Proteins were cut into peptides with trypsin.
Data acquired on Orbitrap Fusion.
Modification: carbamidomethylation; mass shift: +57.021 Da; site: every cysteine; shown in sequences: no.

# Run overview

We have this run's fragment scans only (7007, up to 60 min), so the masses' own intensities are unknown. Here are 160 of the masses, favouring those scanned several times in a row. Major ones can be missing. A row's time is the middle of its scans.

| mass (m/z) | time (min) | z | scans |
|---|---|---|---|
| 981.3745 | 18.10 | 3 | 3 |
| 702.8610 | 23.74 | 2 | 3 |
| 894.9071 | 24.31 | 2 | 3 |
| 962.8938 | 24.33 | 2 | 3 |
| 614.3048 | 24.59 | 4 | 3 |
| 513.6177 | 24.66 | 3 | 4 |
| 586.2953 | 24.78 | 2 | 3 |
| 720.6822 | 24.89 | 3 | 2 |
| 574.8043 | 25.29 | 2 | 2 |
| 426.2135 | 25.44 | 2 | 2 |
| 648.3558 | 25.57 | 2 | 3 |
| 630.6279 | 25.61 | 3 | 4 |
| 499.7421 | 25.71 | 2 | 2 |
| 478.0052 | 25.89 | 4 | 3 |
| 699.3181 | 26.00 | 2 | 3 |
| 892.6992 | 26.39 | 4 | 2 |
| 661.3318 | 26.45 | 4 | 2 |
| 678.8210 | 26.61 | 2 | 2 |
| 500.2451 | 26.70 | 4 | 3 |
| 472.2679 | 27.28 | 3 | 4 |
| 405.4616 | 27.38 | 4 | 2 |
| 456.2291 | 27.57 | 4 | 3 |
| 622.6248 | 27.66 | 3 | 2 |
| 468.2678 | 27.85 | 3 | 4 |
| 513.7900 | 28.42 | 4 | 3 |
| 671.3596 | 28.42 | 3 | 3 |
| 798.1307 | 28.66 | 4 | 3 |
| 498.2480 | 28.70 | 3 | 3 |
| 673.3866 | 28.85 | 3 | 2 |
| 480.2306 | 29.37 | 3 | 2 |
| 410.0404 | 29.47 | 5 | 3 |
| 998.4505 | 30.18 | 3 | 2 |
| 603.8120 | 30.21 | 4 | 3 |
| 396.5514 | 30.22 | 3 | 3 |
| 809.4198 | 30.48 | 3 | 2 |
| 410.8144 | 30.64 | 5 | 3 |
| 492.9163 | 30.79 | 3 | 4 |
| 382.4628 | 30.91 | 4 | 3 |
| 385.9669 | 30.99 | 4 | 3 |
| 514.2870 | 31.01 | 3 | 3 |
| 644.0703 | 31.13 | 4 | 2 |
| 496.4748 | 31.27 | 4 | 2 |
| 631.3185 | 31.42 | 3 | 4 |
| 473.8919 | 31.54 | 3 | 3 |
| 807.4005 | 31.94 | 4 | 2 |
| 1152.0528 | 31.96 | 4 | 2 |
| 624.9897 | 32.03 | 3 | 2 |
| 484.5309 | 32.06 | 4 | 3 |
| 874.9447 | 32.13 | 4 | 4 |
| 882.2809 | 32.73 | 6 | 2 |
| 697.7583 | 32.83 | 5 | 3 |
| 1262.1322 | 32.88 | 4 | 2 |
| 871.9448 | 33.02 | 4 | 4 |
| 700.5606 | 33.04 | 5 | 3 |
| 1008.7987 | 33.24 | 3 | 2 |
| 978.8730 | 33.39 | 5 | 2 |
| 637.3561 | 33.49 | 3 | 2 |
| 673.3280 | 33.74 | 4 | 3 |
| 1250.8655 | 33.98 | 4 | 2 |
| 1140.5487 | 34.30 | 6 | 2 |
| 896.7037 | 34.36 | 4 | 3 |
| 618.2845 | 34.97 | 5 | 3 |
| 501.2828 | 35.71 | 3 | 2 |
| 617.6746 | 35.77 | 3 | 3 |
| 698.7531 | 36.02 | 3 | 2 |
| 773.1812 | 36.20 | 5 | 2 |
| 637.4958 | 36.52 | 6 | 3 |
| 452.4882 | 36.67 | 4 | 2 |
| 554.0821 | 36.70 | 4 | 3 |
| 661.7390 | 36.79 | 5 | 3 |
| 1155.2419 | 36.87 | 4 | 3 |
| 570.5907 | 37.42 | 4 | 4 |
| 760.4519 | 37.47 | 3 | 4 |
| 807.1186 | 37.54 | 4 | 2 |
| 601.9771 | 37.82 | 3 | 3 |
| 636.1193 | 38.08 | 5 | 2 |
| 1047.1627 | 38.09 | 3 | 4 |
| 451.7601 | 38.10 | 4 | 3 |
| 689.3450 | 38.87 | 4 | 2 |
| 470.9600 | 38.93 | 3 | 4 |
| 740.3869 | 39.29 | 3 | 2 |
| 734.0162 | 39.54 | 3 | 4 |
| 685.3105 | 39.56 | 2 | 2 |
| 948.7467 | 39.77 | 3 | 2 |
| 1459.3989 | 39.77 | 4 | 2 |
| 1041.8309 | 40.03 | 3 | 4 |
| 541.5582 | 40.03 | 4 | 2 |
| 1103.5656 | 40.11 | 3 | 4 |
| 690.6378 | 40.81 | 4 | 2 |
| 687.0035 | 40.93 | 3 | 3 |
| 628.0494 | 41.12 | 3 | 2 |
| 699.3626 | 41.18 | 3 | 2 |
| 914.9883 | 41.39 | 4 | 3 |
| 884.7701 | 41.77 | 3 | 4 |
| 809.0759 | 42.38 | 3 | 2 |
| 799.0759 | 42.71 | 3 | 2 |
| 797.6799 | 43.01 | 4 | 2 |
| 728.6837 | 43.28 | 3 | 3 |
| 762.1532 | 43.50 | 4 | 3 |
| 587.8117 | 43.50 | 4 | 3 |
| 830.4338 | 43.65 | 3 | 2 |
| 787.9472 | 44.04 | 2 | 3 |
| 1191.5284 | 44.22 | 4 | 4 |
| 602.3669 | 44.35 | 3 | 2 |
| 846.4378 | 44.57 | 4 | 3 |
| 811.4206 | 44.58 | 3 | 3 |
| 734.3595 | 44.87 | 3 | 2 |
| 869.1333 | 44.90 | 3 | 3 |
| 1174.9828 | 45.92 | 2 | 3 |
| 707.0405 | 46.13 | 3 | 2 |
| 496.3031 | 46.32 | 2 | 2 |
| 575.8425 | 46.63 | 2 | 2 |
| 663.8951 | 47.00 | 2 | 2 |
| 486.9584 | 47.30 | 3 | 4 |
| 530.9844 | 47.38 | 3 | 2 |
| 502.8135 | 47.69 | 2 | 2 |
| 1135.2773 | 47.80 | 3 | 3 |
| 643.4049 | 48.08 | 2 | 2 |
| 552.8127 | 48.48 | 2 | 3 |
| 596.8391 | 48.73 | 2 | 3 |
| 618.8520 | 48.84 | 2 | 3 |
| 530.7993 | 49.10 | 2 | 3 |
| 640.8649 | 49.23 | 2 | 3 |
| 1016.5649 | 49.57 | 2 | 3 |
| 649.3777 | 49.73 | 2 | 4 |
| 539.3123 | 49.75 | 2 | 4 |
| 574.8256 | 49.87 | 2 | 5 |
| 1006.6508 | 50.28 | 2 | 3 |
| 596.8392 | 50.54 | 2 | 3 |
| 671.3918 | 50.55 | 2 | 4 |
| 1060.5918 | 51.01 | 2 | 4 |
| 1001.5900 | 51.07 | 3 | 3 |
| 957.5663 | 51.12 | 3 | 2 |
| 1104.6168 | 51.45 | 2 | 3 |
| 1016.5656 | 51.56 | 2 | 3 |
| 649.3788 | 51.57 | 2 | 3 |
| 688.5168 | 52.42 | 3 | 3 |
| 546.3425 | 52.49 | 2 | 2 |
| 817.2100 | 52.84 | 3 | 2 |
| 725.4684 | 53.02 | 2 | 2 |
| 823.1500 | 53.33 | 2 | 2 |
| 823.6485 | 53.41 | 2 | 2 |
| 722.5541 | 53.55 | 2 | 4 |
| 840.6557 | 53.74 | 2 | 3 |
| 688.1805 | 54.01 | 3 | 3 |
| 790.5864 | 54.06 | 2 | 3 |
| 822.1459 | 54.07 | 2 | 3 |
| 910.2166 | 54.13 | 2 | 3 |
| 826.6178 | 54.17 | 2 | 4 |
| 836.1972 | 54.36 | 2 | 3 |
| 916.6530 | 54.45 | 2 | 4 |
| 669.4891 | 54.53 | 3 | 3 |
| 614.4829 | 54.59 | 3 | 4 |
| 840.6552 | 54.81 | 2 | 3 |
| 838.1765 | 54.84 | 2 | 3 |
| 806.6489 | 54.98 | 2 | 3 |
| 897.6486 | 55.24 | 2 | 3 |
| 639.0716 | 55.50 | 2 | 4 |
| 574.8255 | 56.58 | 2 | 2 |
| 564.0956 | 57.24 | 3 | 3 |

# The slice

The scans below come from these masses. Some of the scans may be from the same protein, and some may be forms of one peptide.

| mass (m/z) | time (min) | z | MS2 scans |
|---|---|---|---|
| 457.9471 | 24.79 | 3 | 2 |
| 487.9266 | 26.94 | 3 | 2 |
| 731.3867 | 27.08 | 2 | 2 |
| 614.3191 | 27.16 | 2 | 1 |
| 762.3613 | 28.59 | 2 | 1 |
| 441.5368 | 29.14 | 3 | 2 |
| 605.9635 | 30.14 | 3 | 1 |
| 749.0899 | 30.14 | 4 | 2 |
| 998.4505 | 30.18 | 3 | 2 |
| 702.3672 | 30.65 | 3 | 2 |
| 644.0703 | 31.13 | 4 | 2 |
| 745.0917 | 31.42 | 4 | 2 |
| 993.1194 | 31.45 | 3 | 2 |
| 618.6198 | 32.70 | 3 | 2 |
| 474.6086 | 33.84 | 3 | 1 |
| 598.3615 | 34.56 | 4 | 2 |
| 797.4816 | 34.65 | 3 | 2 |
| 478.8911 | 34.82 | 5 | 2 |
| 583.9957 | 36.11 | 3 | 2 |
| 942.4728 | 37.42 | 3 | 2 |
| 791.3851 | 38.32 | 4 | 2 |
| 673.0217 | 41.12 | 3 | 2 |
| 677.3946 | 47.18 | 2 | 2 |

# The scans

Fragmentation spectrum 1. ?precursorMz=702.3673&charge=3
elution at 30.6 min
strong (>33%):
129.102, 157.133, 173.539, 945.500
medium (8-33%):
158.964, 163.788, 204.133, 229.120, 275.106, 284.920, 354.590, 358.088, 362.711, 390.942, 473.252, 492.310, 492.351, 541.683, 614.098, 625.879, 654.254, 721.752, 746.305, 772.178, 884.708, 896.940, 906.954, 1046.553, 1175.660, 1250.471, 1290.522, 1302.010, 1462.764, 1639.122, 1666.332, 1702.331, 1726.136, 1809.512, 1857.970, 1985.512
First choice: AIKECTDLKTPQNTSTLGK
Match confidence: weak
Matched peaks: 129.102 -> y1-H2O | 157.133 -> a2 | 204.133 -> y2 | 473.252 -> y9 2+ | 896.940 -> y16 2+ | 945.500 -> y9 | 1046.553 -> y10

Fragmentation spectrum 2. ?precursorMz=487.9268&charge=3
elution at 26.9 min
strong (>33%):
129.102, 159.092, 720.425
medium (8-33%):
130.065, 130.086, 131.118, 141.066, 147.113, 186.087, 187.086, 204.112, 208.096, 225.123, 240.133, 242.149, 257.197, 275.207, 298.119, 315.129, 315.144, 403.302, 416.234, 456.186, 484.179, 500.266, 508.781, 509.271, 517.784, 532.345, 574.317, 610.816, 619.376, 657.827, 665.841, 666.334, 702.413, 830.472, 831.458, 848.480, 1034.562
First choice: IQGEWQTSEKKK
Match confidence: very strong
Matched peaks: 129.102 -> y1-H2O | 130.086 -> y1-NH3 | 147.113 -> y1 | 159.092 -> imm(W) | 186.087 -> internal QG | 225.123 -> b2-NH3 | 242.149 -> b2 | 257.197 -> y2-H2O | 275.207 -> y2 | 315.129 -> internal QGE | 315.144 -> internal WQ | 403.302 -> y3 | 416.234 -> y7-NH3 2+ | 508.781 -> y8-H2O 2+ | 509.271 -> y8-NH3 2+ | 517.784 -> y8 2+ | 532.345 -> y4 | 610.816 -> y10 2+ | 619.376 -> y5 | 665.841 -> y11-H2O 2+ | 666.334 -> y11-NH3 2+ | 702.413 -> y6-H2O | 720.425 -> y6 | 830.472 -> y7-H2O | 831.458 -> y7-NH3 | 848.480 -> y7 | 1034.562 -> y8

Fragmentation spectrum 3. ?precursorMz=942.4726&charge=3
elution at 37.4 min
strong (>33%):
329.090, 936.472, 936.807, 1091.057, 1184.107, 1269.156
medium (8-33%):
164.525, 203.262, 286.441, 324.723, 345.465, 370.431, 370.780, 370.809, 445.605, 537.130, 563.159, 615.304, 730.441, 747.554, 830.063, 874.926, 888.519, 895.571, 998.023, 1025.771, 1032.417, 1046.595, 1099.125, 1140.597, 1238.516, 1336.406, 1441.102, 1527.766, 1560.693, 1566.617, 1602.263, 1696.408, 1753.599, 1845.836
First choice: QCGLSVGEAELPTRADLKAEPIGEER
Match confidence: weak
Matched peaks: 329.090 -> b3-NH3 | 936.472 -> p-H2O 3+ | 936.807 -> p-NH3 3+ | 998.023 -> y18 2+ | 1091.057 -> y20 2+ | 1140.597 -> y21 2+ | 1184.107 -> y22 2+ | 1269.156 -> y24 2+

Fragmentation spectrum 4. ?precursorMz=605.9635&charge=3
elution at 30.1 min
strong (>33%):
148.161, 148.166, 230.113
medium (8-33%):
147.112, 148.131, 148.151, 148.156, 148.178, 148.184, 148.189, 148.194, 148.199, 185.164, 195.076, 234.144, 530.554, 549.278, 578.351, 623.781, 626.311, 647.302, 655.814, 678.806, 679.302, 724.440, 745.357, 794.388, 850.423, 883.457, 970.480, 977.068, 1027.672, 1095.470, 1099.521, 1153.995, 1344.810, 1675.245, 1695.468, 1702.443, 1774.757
First choice: TQVIQM[+15.9949]ESEKGSTFSK
Match confidence: very strong
Matched peaks: 147.112 -> y1 | 230.113 -> b2 | 234.144 -> y2 | 623.781 -> y11 2+ | 626.311 -> y6 | 678.806 -> y12-H2O 2+ | 679.302 -> y12-NH3 2+ | 883.457 -> y8 | 970.480 -> y9 | 1099.521 -> y10

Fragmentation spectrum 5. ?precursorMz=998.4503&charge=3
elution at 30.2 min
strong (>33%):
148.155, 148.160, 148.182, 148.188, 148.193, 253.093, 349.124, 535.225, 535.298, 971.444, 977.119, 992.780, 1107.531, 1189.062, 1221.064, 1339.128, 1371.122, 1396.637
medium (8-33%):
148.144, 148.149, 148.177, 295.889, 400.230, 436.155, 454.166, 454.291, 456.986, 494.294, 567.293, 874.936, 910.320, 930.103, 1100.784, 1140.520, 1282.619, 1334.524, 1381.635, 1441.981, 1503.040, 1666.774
First choice: HDNSVYTSNYGVYGSTDM[+15.9949]SSQRKPQR
Match confidence: weak
Matched peaks: 253.093 -> b2 | 349.124 -> b3-H2O | 400.230 -> y3 | 436.155 -> b4-H2O | 454.166 -> b4 | 535.225 -> b5-H2O | 535.298 -> y9-CH4SO 2+ | 567.293 -> y9 2+ | 977.119 -> p-CH4SO 3+ | 992.780 -> p-NH3 3+ | 1189.062 -> y21-CH4SO 2+ | 1221.064 -> y21 2+ | 1339.128 -> y24-CH4SO 2+ | 1371.122 -> y24 2+

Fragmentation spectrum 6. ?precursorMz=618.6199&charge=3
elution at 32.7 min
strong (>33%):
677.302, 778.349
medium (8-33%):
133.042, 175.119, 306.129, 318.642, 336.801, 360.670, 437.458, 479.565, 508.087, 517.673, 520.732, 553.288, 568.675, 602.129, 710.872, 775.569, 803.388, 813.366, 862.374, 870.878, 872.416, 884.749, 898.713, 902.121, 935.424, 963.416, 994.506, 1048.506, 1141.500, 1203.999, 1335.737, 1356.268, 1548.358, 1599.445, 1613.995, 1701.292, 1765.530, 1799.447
First choice: LDSRTETCITNCVER
Match confidence: moderate
Could also be: IDSRTETCITNCVER [very weak]
Matched peaks (top candidate): 133.042 -> imm(C(cam)) | 175.119 -> y1 | 677.302 -> y5 | 778.349 -> y6 | 803.388 -> b7 | 813.366 -> y13 2+ | 862.374 -> y14-NH3 2+ | 870.878 -> y14 2+ | 935.424 -> a8 | 963.416 -> b8

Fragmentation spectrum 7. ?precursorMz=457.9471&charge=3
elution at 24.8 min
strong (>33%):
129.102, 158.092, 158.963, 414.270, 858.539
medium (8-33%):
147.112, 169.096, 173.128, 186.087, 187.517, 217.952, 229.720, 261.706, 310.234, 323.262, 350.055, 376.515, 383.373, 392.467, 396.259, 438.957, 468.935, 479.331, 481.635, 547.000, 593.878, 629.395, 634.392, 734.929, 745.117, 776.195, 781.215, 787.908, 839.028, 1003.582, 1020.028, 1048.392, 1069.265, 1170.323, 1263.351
First choice: NASIKSTKKPAVK
Match confidence: strong
Matched peaks: 129.102 -> y1-H2O | 147.112 -> y1 | 158.092 -> a2 | 186.087 -> b2 | 396.259 -> y4-H2O | 414.270 -> y4 | 593.878 -> y11 2+ | 629.395 -> y12 2+ | 858.539 -> y8

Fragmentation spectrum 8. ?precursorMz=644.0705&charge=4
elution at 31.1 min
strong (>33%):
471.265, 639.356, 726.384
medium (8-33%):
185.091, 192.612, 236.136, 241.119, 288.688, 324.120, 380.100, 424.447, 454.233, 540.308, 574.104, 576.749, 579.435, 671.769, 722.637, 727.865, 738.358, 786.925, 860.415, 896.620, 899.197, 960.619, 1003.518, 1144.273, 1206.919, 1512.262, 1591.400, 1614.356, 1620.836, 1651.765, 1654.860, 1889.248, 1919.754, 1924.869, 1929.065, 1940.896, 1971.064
First choice: SPLYAHSPAPYAHQQAQSPAPQAR
Match confidence: weak
Matched peaks: 185.091 -> b2 | 236.136 -> y4 2+ | 471.265 -> y4 | 639.356 -> y6 | 726.384 -> y7 | 738.358 -> b7-H2O | 860.415 -> b16 2+

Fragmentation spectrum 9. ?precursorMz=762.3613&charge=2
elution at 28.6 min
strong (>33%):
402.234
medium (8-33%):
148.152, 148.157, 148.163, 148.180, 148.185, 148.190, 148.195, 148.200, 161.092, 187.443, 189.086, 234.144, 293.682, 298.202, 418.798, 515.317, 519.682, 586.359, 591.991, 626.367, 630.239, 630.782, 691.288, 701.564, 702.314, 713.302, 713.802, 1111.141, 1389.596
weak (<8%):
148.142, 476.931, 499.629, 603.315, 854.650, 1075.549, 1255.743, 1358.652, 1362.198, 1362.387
First choice: STSSSSSENAAIPASK
Match confidence: strong
Matched peaks: 161.092 -> a2 | 189.086 -> b2 | 234.144 -> y2 | 402.234 -> y4 | 515.317 -> y5 | 586.359 -> y6

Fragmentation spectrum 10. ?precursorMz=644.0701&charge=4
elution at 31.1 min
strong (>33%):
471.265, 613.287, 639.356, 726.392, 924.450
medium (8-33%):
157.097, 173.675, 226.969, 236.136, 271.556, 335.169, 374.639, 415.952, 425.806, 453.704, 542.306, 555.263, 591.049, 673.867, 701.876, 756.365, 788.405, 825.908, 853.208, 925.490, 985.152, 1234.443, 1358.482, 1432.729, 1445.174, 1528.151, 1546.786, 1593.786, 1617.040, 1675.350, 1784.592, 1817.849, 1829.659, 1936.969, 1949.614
First choice: SPLYAHSPAPYAHQQAQSPAPQAR
Match confidence: strong
Matched peaks: 157.097 -> a2 | 236.136 -> y4 2+ | 335.169 -> b6 2+ | 471.265 -> y4 | 542.306 -> y5 | 639.356 -> y6 | 726.392 -> y7 | 756.365 -> b7 | 924.450 -> b9 | 925.490 -> y9

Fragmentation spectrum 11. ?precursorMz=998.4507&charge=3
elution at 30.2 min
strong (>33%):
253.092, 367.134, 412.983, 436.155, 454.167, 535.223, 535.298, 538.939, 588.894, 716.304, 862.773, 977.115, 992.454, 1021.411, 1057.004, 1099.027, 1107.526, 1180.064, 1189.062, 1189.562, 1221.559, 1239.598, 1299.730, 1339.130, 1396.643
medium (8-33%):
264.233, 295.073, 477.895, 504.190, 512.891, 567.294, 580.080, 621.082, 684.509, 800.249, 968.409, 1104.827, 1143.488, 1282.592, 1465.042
First choice: HDNSVYTSNYGVYGSTDM[+15.9949]SSQRKPQR
Match confidence: weak
Matched peaks: 253.092 -> b2 | 367.134 -> b3 | 436.155 -> b4-H2O | 454.167 -> b4 | 535.223 -> b5-H2O | 535.298 -> y9-CH4SO 2+ | 567.294 -> y9 2+ | 716.304 -> b6 | 977.115 -> p-CH4SO 3+ | 992.454 -> p-H2O 3+

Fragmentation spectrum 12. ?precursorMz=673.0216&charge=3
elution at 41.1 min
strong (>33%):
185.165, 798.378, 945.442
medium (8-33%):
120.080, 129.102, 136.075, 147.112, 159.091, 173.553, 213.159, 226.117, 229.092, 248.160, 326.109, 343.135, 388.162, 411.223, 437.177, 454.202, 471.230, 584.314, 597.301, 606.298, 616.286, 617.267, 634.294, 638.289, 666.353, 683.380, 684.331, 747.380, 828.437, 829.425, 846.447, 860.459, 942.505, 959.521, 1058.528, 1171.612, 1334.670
First choice: VINNNKYILFNSWYTK
Match confidence: very strong
Matched peaks: 120.080 -> imm(F) | 129.102 -> y1-H2O | 136.075 -> imm(Y) | 147.112 -> y1 | 159.091 -> imm(W) | 185.165 -> a2 | 213.159 -> b2 | 229.092 -> internal NN | 248.160 -> y2 | 343.135 -> internal NNN | 388.162 -> internal NSW | 411.223 -> y3 | 471.230 -> internal NNNK | 597.301 -> y4 | 666.353 -> b6-NH3 | 683.380 -> b6 | 684.331 -> y5 | 798.378 -> y6 | 828.437 -> b7-H2O | 829.425 -> b7-NH3 | 846.447 -> b7 | 942.505 -> b8-NH3 | 945.442 -> y7 | 959.521 -> b8 | 1058.528 -> y8 | 1171.612 -> y9 | 1334.670 -> y10

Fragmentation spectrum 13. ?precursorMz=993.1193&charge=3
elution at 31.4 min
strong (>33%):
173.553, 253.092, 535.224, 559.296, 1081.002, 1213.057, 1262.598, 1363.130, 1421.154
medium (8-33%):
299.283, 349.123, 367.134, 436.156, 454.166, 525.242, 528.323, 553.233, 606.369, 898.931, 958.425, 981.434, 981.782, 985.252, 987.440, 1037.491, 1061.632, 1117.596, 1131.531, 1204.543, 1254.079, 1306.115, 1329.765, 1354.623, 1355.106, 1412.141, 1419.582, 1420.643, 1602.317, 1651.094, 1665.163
First choice: HDNSVYTSNYGVYGSTDMSSQRKPQR
Match confidence: strong
Matched peaks: 253.092 -> b2 | 349.123 -> b3-H2O | 367.134 -> b3 | 436.156 -> b4-H2O | 454.166 -> b4 | 525.242 -> a5 | 528.323 -> y4 | 535.224 -> b5-H2O | 553.233 -> b5 | 559.296 -> y9 2+ | 898.931 -> y16 2+ | 987.440 -> p-NH3 3+ | 1037.491 -> y18 2+ | 1081.002 -> y19 2+ | 1117.596 -> y9 | 1131.531 -> y20 2+ | 1204.543 -> y21-NH3 2+ | 1213.057 -> y21 2+ | 1254.079 -> y22-NH3 2+ | 1262.598 -> y22 2+ | 1306.115 -> y23 2+ | 1354.623 -> y24-NH3 2+ | 1363.130 -> y24 2+ | 1412.141 -> y25-NH3 2+ | 1420.643 -> y25 2+ | 1421.154 -> y25 2+ M+1

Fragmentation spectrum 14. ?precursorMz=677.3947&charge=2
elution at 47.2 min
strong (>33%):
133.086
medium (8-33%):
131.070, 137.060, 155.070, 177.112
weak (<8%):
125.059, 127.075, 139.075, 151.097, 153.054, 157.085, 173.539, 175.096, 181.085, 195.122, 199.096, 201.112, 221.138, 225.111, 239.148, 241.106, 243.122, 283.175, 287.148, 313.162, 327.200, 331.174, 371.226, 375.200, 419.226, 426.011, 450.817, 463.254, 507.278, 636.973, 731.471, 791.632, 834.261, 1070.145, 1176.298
First choice: ITSLPIRGPSQGK
Match confidence: very weak
Matched peaks: 287.148 -> y6 2+ | 419.226 -> y4

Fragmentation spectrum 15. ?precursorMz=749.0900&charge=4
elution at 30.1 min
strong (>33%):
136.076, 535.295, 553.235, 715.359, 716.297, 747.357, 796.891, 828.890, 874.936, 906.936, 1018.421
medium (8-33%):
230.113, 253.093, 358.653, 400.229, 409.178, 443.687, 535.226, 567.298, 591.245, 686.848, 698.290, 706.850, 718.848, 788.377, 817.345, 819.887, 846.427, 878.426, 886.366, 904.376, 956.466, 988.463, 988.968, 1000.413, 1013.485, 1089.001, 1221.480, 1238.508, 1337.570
Relative to scan 13, the neutral mass is about 15.99 Da heavier. Shared peaks include scan 13's b2 and b5. Moved by the same mass, divided by the ion's charge: scan 13's y9 2+ to 567.298, y16 2+ to 906.936, y19 2+ to 1089.001.
First choice: HDNSVYTSNYGVYGSTDM[+15.9949]SSQRKPQR
Match confidence: very strong
Matched peaks: 136.076 -> imm(Y) | 253.093 -> b2 | 358.653 -> b6 2+ | 400.229 -> y3 | 409.178 -> b7 2+ | 443.687 -> b8-H2O 2+ | 535.226 -> b5-H2O | 535.295 -> y9-CH4SO 2+ | 553.235 -> b5 | 567.298 -> y9 2+ | 591.245 -> b10 2+ | 686.848 -> y12-CH4SO 2+ | 698.290 -> b6-H2O | 715.359 -> y13-CH4SO 2+ | 716.297 -> b6 | 718.848 -> y12 2+ | 747.357 -> y13 2+ | 796.891 -> y14-CH4SO 2+ | 817.345 -> b7 | 819.887 -> y14-H2O 2+ | 828.890 -> y14 2+ | 846.427 -> y15-CH4SO 2+ | 874.936 -> y16-CH4SO 2+ | 878.426 -> y15 2+ | 886.366 -> b8-H2O | 904.376 -> b8 | 906.936 -> y16 2+ | 956.466 -> y17-CH4SO 2+ | 988.463 -> y17 2+ | 988.968 -> y17 2+ M+1 | 1000.413 -> b9-H2O | 1018.421 -> b9 | 1089.001 -> y19 2+ | 1221.480 -> b11-NH3 | 1238.508 -> b11 | 1337.570 -> b12

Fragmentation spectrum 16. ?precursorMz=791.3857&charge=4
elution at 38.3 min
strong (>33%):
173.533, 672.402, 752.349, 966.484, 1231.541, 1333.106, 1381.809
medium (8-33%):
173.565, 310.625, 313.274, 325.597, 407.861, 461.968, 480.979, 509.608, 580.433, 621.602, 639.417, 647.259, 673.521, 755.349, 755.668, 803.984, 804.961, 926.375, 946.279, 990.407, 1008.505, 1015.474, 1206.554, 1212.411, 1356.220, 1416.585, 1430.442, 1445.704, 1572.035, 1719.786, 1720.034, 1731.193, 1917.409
First choice: RPNWDSM[+15.9949]SLQPFNKDFYNPHPTVLSR
Match confidence: weak
Matched peaks: 672.402 -> y6 | 752.349 -> y25 4+ | 966.484 -> y16 2+ | 990.407 -> b8 | 1231.541 -> b10 | 1445.704 -> y12

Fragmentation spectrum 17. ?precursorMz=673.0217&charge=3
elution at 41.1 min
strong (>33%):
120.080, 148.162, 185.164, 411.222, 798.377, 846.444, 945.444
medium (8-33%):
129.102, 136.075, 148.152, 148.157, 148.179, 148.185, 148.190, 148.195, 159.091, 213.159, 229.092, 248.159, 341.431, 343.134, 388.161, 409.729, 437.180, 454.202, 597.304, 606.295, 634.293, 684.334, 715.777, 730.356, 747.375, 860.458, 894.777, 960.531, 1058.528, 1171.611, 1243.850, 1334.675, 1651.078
Same precursor as scan 12 and at about the same time. The peaks in common include that scan's y3, y4, y5, y6, y7, y8, y9 and y10.
First choice: VINNNKYILFNSWYTK
Match confidence: very strong
Matched peaks: 120.080 -> imm(F) | 129.102 -> y1-H2O | 136.075 -> imm(Y) | 159.091 -> imm(W) | 185.164 -> a2 | 213.159 -> b2 | 229.092 -> internal NN | 248.159 -> y2 | 343.134 -> internal NNN | 388.161 -> internal NSW | 411.222 -> y3 | 437.180 -> internal SWY | 597.304 -> y4 | 684.334 -> y5 | 798.377 -> y6 | 846.444 -> b7 | 945.444 -> y7 | 1058.528 -> y8 | 1171.611 -> y9 | 1334.675 -> y10

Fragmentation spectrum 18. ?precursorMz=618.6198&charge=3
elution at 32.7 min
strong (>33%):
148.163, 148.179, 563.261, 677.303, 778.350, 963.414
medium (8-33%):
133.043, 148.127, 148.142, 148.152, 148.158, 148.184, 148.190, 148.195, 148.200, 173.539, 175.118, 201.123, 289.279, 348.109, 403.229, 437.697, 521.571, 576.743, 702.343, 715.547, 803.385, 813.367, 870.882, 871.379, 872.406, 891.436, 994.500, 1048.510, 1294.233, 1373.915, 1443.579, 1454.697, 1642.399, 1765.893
First choice: LDSRTETCITNCVER
Match confidence: moderate
Could also be: IDSRTETCITNCVER [very weak]
Matched peaks (top candidate): 133.043 -> imm(C(cam)) | 175.118 -> y1 | 201.123 -> a2 | 403.229 -> y3 | 563.261 -> y4 | 677.303 -> y5 | 702.343 -> b6 | 778.350 -> y6 | 803.385 -> b7 | 813.367 -> y13 2+ | 870.882 -> y14 2+ | 871.379 -> y14 2+ M+1 | 891.436 -> y7 | 963.414 -> b8

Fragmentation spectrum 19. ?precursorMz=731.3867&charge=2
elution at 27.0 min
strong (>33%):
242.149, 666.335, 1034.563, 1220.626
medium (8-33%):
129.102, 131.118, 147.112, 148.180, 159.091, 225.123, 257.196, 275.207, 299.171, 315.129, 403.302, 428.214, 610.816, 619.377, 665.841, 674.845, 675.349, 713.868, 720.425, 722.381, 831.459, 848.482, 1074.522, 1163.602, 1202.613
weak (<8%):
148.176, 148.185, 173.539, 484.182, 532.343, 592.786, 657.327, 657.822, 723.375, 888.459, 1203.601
Same neutral mass as scan 2, in a different charge state and at about the same time. The peaks in common include that scan's y2, y3, y4, y5, y6, y7, y8 and y10 2+.
First choice: IQGEWQTSEKKK
Match confidence: very strong
Matched peaks: 129.102 -> y1-H2O | 147.112 -> y1 | 159.091 -> imm(W) | 225.123 -> b2-NH3 | 242.149 -> b2 | 257.196 -> y2-H2O | 275.207 -> y2 | 299.171 -> b3 | 315.129 -> internal QGE | 403.302 -> y3 | 428.214 -> b4 | 532.343 -> y4 | 610.816 -> y10 2+ | 619.377 -> y5 | 665.841 -> y11-H2O 2+ | 666.335 -> y11-NH3 2+ | 674.845 -> y11 2+ | 675.349 -> y11 2+ M+1 | 720.425 -> y6 | 722.381 -> p-H2O 2+ | 831.459 -> y7-NH3 | 848.482 -> y7 | 1034.563 -> y8 | 1163.602 -> y9 | 1202.613 -> y10-H2O | 1203.601 -> y10-NH3 | 1220.626 -> y10

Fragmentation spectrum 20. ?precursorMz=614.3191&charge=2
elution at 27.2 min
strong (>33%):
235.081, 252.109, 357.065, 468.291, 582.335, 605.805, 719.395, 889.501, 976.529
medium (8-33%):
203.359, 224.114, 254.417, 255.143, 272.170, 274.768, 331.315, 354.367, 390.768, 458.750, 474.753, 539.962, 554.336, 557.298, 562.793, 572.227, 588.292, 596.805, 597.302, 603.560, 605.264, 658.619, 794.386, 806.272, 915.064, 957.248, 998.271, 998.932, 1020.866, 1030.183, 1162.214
First choice: NHSGLHNPVPR
Match confidence: very strong
Matched peaks: 224.114 -> a2 | 235.081 -> b2-NH3 | 252.109 -> b2 | 255.143 -> y2-NH3 | 272.170 -> y2 | 468.291 -> y4 | 557.298 -> y10 2+ | 582.335 -> y5 | 605.805 -> p-NH3 2+ | 719.395 -> y6 | 889.501 -> y8 | 976.529 -> y9

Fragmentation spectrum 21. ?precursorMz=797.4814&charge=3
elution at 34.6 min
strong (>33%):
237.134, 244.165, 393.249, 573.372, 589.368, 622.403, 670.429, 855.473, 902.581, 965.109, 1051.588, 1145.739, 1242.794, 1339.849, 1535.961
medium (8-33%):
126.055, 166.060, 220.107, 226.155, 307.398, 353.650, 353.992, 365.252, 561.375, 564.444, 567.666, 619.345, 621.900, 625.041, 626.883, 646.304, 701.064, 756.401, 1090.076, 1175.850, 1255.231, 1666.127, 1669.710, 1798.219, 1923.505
First choice: VHPEPPVVPVPPPPKPAIVKAPK
Match confidence: strong
Matched peaks: 226.155 -> y2-H2O | 237.134 -> b2 | 244.165 -> y2 | 393.249 -> internal PPVV | 573.372 -> y11 2+ | 589.368 -> internal PPVVPV | 619.345 -> internal PEPPVV | 621.900 -> y12 2+ | 622.403 -> y12 2+ M+1 | 670.429 -> y13 2+ | 756.401 -> b7 | 855.473 -> b8 | 1051.588 -> b10 | 1145.739 -> y11 | 1242.794 -> y12 | 1339.849 -> y13 | 1535.961 -> y15

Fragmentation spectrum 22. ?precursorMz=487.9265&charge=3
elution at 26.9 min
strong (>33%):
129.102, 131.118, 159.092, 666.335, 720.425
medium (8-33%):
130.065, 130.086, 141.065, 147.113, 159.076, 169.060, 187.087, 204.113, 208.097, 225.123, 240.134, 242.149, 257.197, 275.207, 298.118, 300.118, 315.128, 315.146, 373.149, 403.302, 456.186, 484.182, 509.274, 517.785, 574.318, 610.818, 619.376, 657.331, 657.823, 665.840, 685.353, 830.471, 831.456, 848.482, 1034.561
The same precursor as scan 2 and at about the same time. Shared peaks include that scan's y2, y3, y5, y6, y7, y8, y8 2+ and y10 2+.
First choice: IQGEWQTSEKKK
Match confidence: very strong
Matched peaks: 129.102 -> y1-H2O | 130.086 -> y1-NH3 | 147.113 -> y1 | 159.092 -> imm(W) | 225.123 -> b2-NH3 | 242.149 -> b2 | 257.197 -> y2-H2O | 275.207 -> y2 | 315.128 -> internal QGE | 315.146 -> internal WQ | 373.149 -> internal GEW | 403.302 -> y3 | 509.274 -> y8-NH3 2+ | 517.785 -> y8 2+ | 610.818 -> y10 2+ | 619.376 -> y5 | 665.840 -> y11-H2O 2+ | 666.335 -> y11-NH3 2+ | 720.425 -> y6 | 830.471 -> y7-H2O | 831.456 -> y7-NH3 | 848.482 -> y7 | 1034.561 -> y8

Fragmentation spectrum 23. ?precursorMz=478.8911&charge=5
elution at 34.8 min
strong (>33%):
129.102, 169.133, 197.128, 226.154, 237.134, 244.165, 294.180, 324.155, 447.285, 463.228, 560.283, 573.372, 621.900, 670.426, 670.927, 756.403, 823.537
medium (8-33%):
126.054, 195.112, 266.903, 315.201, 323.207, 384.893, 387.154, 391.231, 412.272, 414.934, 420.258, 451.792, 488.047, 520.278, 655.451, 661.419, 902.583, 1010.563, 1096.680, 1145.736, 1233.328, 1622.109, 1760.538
Same neutral mass as scan 21, at another charge and at about the same time. Recurring here: that scan's b2, b7, y2, y11, y11 2+, y12 2+ and y13 2+.
First choice: VHPEPPVVPVPPPPKPAIVKAPK
Match confidence: very strong
Matched peaks: 129.102 -> y1-H2O | 169.133 -> internal PV-CO | 195.112 -> internal PP | 197.128 -> internal PV | 226.154 -> y2-H2O | 237.134 -> b2 | 244.165 -> y2 | 294.180 -> internal PPV | 315.201 -> y3 | 323.207 -> internal PPK | 324.155 -> internal PEP | 391.231 -> internal PVPP | 412.272 -> y8 2+ | 414.934 -> y12 3+ | 420.258 -> internal PPPK | 447.285 -> y13 3+ | 463.228 -> b4 | 520.278 -> internal PEPPV | 560.283 -> b5 | 573.372 -> y11 2+ | 621.900 -> y12 2+ | 655.451 -> y6 | 670.426 -> y13 2+ | 670.927 -> y13 2+ M+1 | 756.403 -> b7 | 823.537 -> y8 | 1145.736 -> y11

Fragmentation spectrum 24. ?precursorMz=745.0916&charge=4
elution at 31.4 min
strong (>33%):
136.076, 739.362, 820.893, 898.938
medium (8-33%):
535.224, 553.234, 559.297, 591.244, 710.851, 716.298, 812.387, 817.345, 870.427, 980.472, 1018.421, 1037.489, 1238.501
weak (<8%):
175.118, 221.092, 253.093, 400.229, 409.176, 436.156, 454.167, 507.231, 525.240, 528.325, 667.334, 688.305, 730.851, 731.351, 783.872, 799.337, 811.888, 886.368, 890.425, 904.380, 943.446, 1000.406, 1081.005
Same neutral mass as scan 13, at another charge and at about the same time. Recurring here: scan 13's b2, b4, b5, y4, y9 2+, y16 2+, y18 2+ and y19 2+.
First choice: HDNSVYTSNYGVYGSTDMSSQRKPQR
Match confidence: very strong
Matched peaks: 136.076 -> imm(Y) | 175.118 -> y1 | 221.092 -> internal YG | 253.093 -> b2 | 400.229 -> y3 | 409.176 -> b7 2+ | 436.156 -> b4-H2O | 454.167 -> b4 | 525.240 -> a5 | 528.325 -> y4 | 535.224 -> b5-H2O | 553.234 -> b5 | 559.297 -> y9 2+ | 591.244 -> b10 2+ | 667.334 -> y11 2+ | 688.305 -> a6 | 710.851 -> y12 2+ | 716.298 -> b6 | 730.851 -> y13-NH3 2+ | 731.351 -> y13-NH3 2+ M+1 | 739.362 -> y13 2+ | 799.337 -> b7-H2O | 811.888 -> y14-H2O 2+ | 817.345 -> b7 | 820.893 -> y14 2+ | 870.427 -> y15 2+ | 886.368 -> b8-H2O | 890.425 -> y16-NH3 2+ | 898.938 -> y16 2+ | 904.380 -> b8 | 980.472 -> y17 2+ | 1000.406 -> b9-H2O | 1018.421 -> b9 | 1037.489 -> y18 2+ | 1081.005 -> y19 2+ | 1238.501 -> b11

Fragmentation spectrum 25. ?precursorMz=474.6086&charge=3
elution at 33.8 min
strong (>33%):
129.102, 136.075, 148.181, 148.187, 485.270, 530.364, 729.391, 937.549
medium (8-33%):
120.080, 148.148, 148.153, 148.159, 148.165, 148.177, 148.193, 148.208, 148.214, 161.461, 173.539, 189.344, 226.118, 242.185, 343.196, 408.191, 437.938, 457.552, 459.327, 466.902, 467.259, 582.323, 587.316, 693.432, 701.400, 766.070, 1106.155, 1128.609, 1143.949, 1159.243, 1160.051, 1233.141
First choice: AADKVPFYAALKK
Match confidence: strong
Matched peaks: 120.080 -> imm(F) | 129.102 -> y1-H2O | 136.075 -> imm(Y) | 343.196 -> internal DKV | 408.191 -> internal PFY | 459.327 -> y4 | 467.259 -> b5-H2O | 485.270 -> b5 | 530.364 -> y5 | 582.323 -> b6 | 693.432 -> y6 | 701.400 -> a7 | 729.391 -> b7 | 937.549 -> y8

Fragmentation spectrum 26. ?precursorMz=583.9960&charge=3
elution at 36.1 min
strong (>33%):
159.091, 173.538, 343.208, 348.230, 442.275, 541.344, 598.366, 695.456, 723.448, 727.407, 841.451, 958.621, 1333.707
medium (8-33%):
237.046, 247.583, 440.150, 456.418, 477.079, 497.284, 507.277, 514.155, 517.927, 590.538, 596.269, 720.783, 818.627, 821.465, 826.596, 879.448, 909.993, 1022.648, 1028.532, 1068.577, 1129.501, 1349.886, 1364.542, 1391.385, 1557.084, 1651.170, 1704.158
First choice: RKPDLLWNEGVVPAR
Match confidence: very strong
Matched peaks: 159.091 -> imm(W) | 343.208 -> y3 | 442.275 -> y4 | 497.284 -> b4 | 541.344 -> y5 | 598.366 -> y6 | 695.456 -> a6 | 723.448 -> b6 | 727.407 -> y7 | 841.451 -> y8

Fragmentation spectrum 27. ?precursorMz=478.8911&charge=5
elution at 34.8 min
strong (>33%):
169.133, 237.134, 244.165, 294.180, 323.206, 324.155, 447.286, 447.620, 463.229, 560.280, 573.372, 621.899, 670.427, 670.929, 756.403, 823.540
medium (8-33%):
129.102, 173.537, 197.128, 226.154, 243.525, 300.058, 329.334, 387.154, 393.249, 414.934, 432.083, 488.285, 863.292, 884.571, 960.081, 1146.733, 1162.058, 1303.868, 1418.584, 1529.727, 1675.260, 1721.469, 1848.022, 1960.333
Same precursor as scan 23 and at about the same time. Shared peaks include that scan's b7, y2, y8, y11 2+, y12 2+, y12 3+, y13 2+ and y13 3+.
First choice: VHPEPPVVPVPPPPKPAIVKAPK
Match confidence: strong
Matched peaks: 129.102 -> y1-H2O | 169.133 -> internal PV-CO | 197.128 -> internal PV | 226.154 -> y2-H2O | 237.134 -> b2 | 244.165 -> y2 | 294.180 -> internal PPV | 323.206 -> internal PPK | 324.155 -> internal PEP | 393.249 -> internal PPVV | 414.934 -> y12 3+ | 447.286 -> y13 3+ | 447.620 -> y13 3+ M+1 | 463.229 -> b4 | 488.285 -> internal PVPPP | 560.280 -> b5 | 573.372 -> y11 2+ | 621.899 -> y12 2+ | 670.427 -> y13 2+ | 670.929 -> y13 2+ M+1 | 756.403 -> b7 | 823.540 -> y8

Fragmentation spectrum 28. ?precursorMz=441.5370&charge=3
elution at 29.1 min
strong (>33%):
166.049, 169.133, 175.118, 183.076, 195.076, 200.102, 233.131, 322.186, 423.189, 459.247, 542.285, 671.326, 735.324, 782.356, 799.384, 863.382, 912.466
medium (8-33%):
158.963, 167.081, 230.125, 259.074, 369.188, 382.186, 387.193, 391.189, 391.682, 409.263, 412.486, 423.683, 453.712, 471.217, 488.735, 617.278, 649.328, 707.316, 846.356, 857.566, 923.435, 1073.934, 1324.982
First choice: AQM[+15.9949]LQEM[+15.9949]HFR
Match confidence: very strong
Matched peaks: 175.118 -> y1 | 183.076 -> b2-NH3 | 200.102 -> b2 | 230.125 -> y3 2+ | 322.186 -> y2 | 423.189 -> y6-H2O 2+ | 423.683 -> y6-NH3 2+ | 459.247 -> y3 | 488.735 -> y7 2+ | 542.285 -> y4-CH4SO | 617.278 -> y9-H2O 2+ | 671.326 -> y5-CH4SO | 735.324 -> y5 | 799.384 -> y6-CH4SO | 846.356 -> b7-H2O | 863.382 -> y6 | 912.466 -> y7-CH4SO

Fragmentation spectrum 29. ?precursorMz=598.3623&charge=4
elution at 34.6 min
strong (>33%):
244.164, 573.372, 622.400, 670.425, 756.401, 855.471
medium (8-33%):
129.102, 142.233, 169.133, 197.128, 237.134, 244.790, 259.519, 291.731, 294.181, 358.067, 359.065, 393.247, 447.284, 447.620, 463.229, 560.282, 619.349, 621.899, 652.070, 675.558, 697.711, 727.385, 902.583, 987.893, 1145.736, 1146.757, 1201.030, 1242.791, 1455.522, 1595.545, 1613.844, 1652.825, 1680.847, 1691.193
The same neutral mass as scan 23, at another charge and at about the same time. Recurring here: scan 23's b5, b7, y2, y11, y11 2+, y12 2+, y13 2+ and y13 3+.
First choice: VHPEPPVVPVPPPPKPAIVKAPK
Match confidence: strong
Matched peaks: 129.102 -> y1-H2O | 169.133 -> internal PV-CO | 197.128 -> internal PV | 237.134 -> b2 | 244.164 -> y2 | 294.181 -> internal PPV | 393.247 -> internal PPVV | 447.284 -> y13 3+ | 447.620 -> y13 3+ M+1 | 463.229 -> b4 | 560.282 -> b5 | 573.372 -> y11 2+ | 621.899 -> y12 2+ | 670.425 -> y13 2+ | 756.401 -> b7 | 855.471 -> b8 | 1145.736 -> y11 | 1242.791 -> y12

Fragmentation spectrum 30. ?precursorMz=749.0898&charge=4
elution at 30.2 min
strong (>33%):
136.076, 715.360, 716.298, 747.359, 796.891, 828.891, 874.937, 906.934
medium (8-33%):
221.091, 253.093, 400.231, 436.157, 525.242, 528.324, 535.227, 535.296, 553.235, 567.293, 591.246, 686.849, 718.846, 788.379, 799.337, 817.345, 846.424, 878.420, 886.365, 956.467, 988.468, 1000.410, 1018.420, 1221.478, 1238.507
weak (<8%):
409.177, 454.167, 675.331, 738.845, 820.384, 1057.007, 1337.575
Same precursor as scan 15 and at about the same time. Recurring here: that scan's y3, y9 2+, y12 2+, y13 2+, y14 2+, y15 2+, y16 2+ and y17 2+.
First choice: HDNSVYTSNYGVYGSTDM[+15.9949]SSQRKPQR
Match confidence: very strong
Matched peaks: 136.076 -> imm(Y) | 221.091 -> internal YG | 253.093 -> b2 | 400.231 -> y3 | 409.177 -> b7 2+ | 436.157 -> b4-H2O | 454.167 -> b4 | 525.242 -> a5 | 528.324 -> y4 | 535.227 -> b5-H2O | 535.296 -> y9-CH4SO 2+ | 553.235 -> b5 | 567.293 -> y9 2+ | 591.246 -> b10 2+ | 675.331 -> y11 2+ | 686.849 -> y12-CH4SO 2+ | 715.360 -> y13-CH4SO 2+ | 716.298 -> b6 | 718.846 -> y12 2+ | 738.845 -> y13-NH3 2+ | 747.359 -> y13 2+ | 796.891 -> y14-CH4SO 2+ | 799.337 -> b7-H2O | 817.345 -> b7 | 820.384 -> y14-NH3 2+ | 828.891 -> y14 2+ | 846.424 -> y15-CH4SO 2+ | 874.937 -> y16-CH4SO 2+ | 878.420 -> y15 2+ | 886.365 -> b8-H2O | 906.934 -> y16 2+ | 956.467 -> y17-CH4SO 2+ | 988.468 -> y17 2+ | 1000.410 -> b9-H2O | 1018.420 -> b9 | 1221.478 -> b11-NH3 | 1238.507 -> b11 | 1337.575 -> b12

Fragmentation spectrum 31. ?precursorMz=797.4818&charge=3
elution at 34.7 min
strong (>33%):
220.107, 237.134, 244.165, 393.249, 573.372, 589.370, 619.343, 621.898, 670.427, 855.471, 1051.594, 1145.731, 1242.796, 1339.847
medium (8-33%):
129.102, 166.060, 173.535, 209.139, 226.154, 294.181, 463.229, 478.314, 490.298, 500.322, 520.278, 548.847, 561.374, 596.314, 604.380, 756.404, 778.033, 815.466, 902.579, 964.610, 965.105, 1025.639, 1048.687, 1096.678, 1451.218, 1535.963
Same precursor as scan 21 and at about the same time. Recurring here: scan 21's y2, y11, y11 2+, y12, y12 2+, y13, y13 2+ and y15.
First choice: VHPEPPVVPVPPPPKPAIVKAPK
Match confidence: strong
Matched peaks: 129.102 -> y1-H2O | 209.139 -> a2 | 226.154 -> y2-H2O | 237.134 -> b2 | 244.165 -> y2 | 294.181 -> internal PPV | 393.249 -> internal PPVV | 463.229 -> b4 | 490.298 -> internal PPVVP | 520.278 -> internal PEPPV | 573.372 -> y11 2+ | 589.370 -> internal PPVVPV | 604.380 -> internal PPKPAI | 619.343 -> internal PEPPVV | 621.898 -> y12 2+ | 670.427 -> y13 2+ | 756.404 -> b7 | 855.471 -> b8 | 964.610 -> y19 2+ | 965.105 -> y19 2+ M+1 | 1048.687 -> y10 | 1051.594 -> b10 | 1145.731 -> y11 | 1242.796 -> y12 | 1339.847 -> y13 | 1535.963 -> y15

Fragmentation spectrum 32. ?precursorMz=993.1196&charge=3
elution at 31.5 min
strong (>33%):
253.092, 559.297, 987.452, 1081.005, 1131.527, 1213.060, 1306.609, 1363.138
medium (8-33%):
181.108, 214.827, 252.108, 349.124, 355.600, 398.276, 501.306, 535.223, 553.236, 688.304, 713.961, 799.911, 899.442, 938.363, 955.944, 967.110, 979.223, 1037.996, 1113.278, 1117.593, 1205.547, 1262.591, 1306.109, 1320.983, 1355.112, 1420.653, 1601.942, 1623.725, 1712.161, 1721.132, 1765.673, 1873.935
Same neutral mass as scan 24, in a different charge state and at about the same time. The peaks in common include that scan's b2, b5, y9 2+ and y19 2+.
First choice: HDNSVYTSNYGVYGSTDMSSQRKPQR
Match confidence: strong
Matched peaks: 253.092 -> b2 | 349.124 -> b3-H2O | 535.223 -> b5-H2O | 553.236 -> b5 | 559.297 -> y9 2+ | 987.452 -> p-NH3 3+ | 1081.005 -> y19 2+ | 1117.593 -> y9 | 1131.527 -> y20 2+ | 1213.060 -> y21 2+ | 1262.591 -> y22 2+ | 1306.109 -> y23 2+ | 1306.609 -> y23 2+ M+1 | 1363.138 -> y24 2+ | 1420.653 -> y25 2+

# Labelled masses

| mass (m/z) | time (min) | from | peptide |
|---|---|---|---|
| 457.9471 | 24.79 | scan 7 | NASIKSTKKPAVK |
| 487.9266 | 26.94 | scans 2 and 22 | IQGEWQTSEKKK |
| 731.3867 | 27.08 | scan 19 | IQGEWQTSEKKK |
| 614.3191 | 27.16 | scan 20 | NHSGLHNPVPR |
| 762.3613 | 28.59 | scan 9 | STSSSSSENAAIPASK |
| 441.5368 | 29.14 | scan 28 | AQM[+15.9949]LQEM[+15.9949]HFR |
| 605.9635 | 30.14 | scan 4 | TQVIQM[+15.9949]ESEKGSTFSK |
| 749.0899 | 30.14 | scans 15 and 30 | HDNSVYTSNYGVYGSTDM[+15.9949]SSQRKPQR |
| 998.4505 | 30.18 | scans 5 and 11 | HDNSVYTSNYGVYGSTDM[+15.9949]SSQRKPQR (uncertain) |
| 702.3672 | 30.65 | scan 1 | AIKECTDLKTPQNTSTLGK (uncertain) |
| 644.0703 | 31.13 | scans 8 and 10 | SPLYAHSPAPYAHQQAQSPAPQAR |
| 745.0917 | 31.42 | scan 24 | HDNSVYTSNYGVYGSTDMSSQRKPQR |
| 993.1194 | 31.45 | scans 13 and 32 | HDNSVYTSNYGVYGSTDMSSQRKPQR |
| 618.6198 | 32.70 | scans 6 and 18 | LDSRTETCITNCVER (I or L uncertain) |
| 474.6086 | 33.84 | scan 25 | AADKVPFYAALKK |
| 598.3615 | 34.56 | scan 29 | VHPEPPVVPVPPPPKPAIVKAPK |
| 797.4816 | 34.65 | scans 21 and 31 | VHPEPPVVPVPPPPKPAIVKAPK |
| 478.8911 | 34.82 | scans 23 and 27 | VHPEPPVVPVPPPPKPAIVKAPK |
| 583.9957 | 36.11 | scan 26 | RKPDLLWNEGVVPAR |
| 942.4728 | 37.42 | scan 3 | QCGLSVGEAELPTRADLKAEPIGEER (uncertain) |
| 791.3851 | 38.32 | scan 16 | RPNWDSM[+15.9949]SLQPFNKDFYNPHPTVLSR (uncertain) |
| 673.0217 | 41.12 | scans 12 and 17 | VINNNKYILFNSWYTK |
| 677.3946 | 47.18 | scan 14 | ITSLPIRGPSQGK (only a guess) |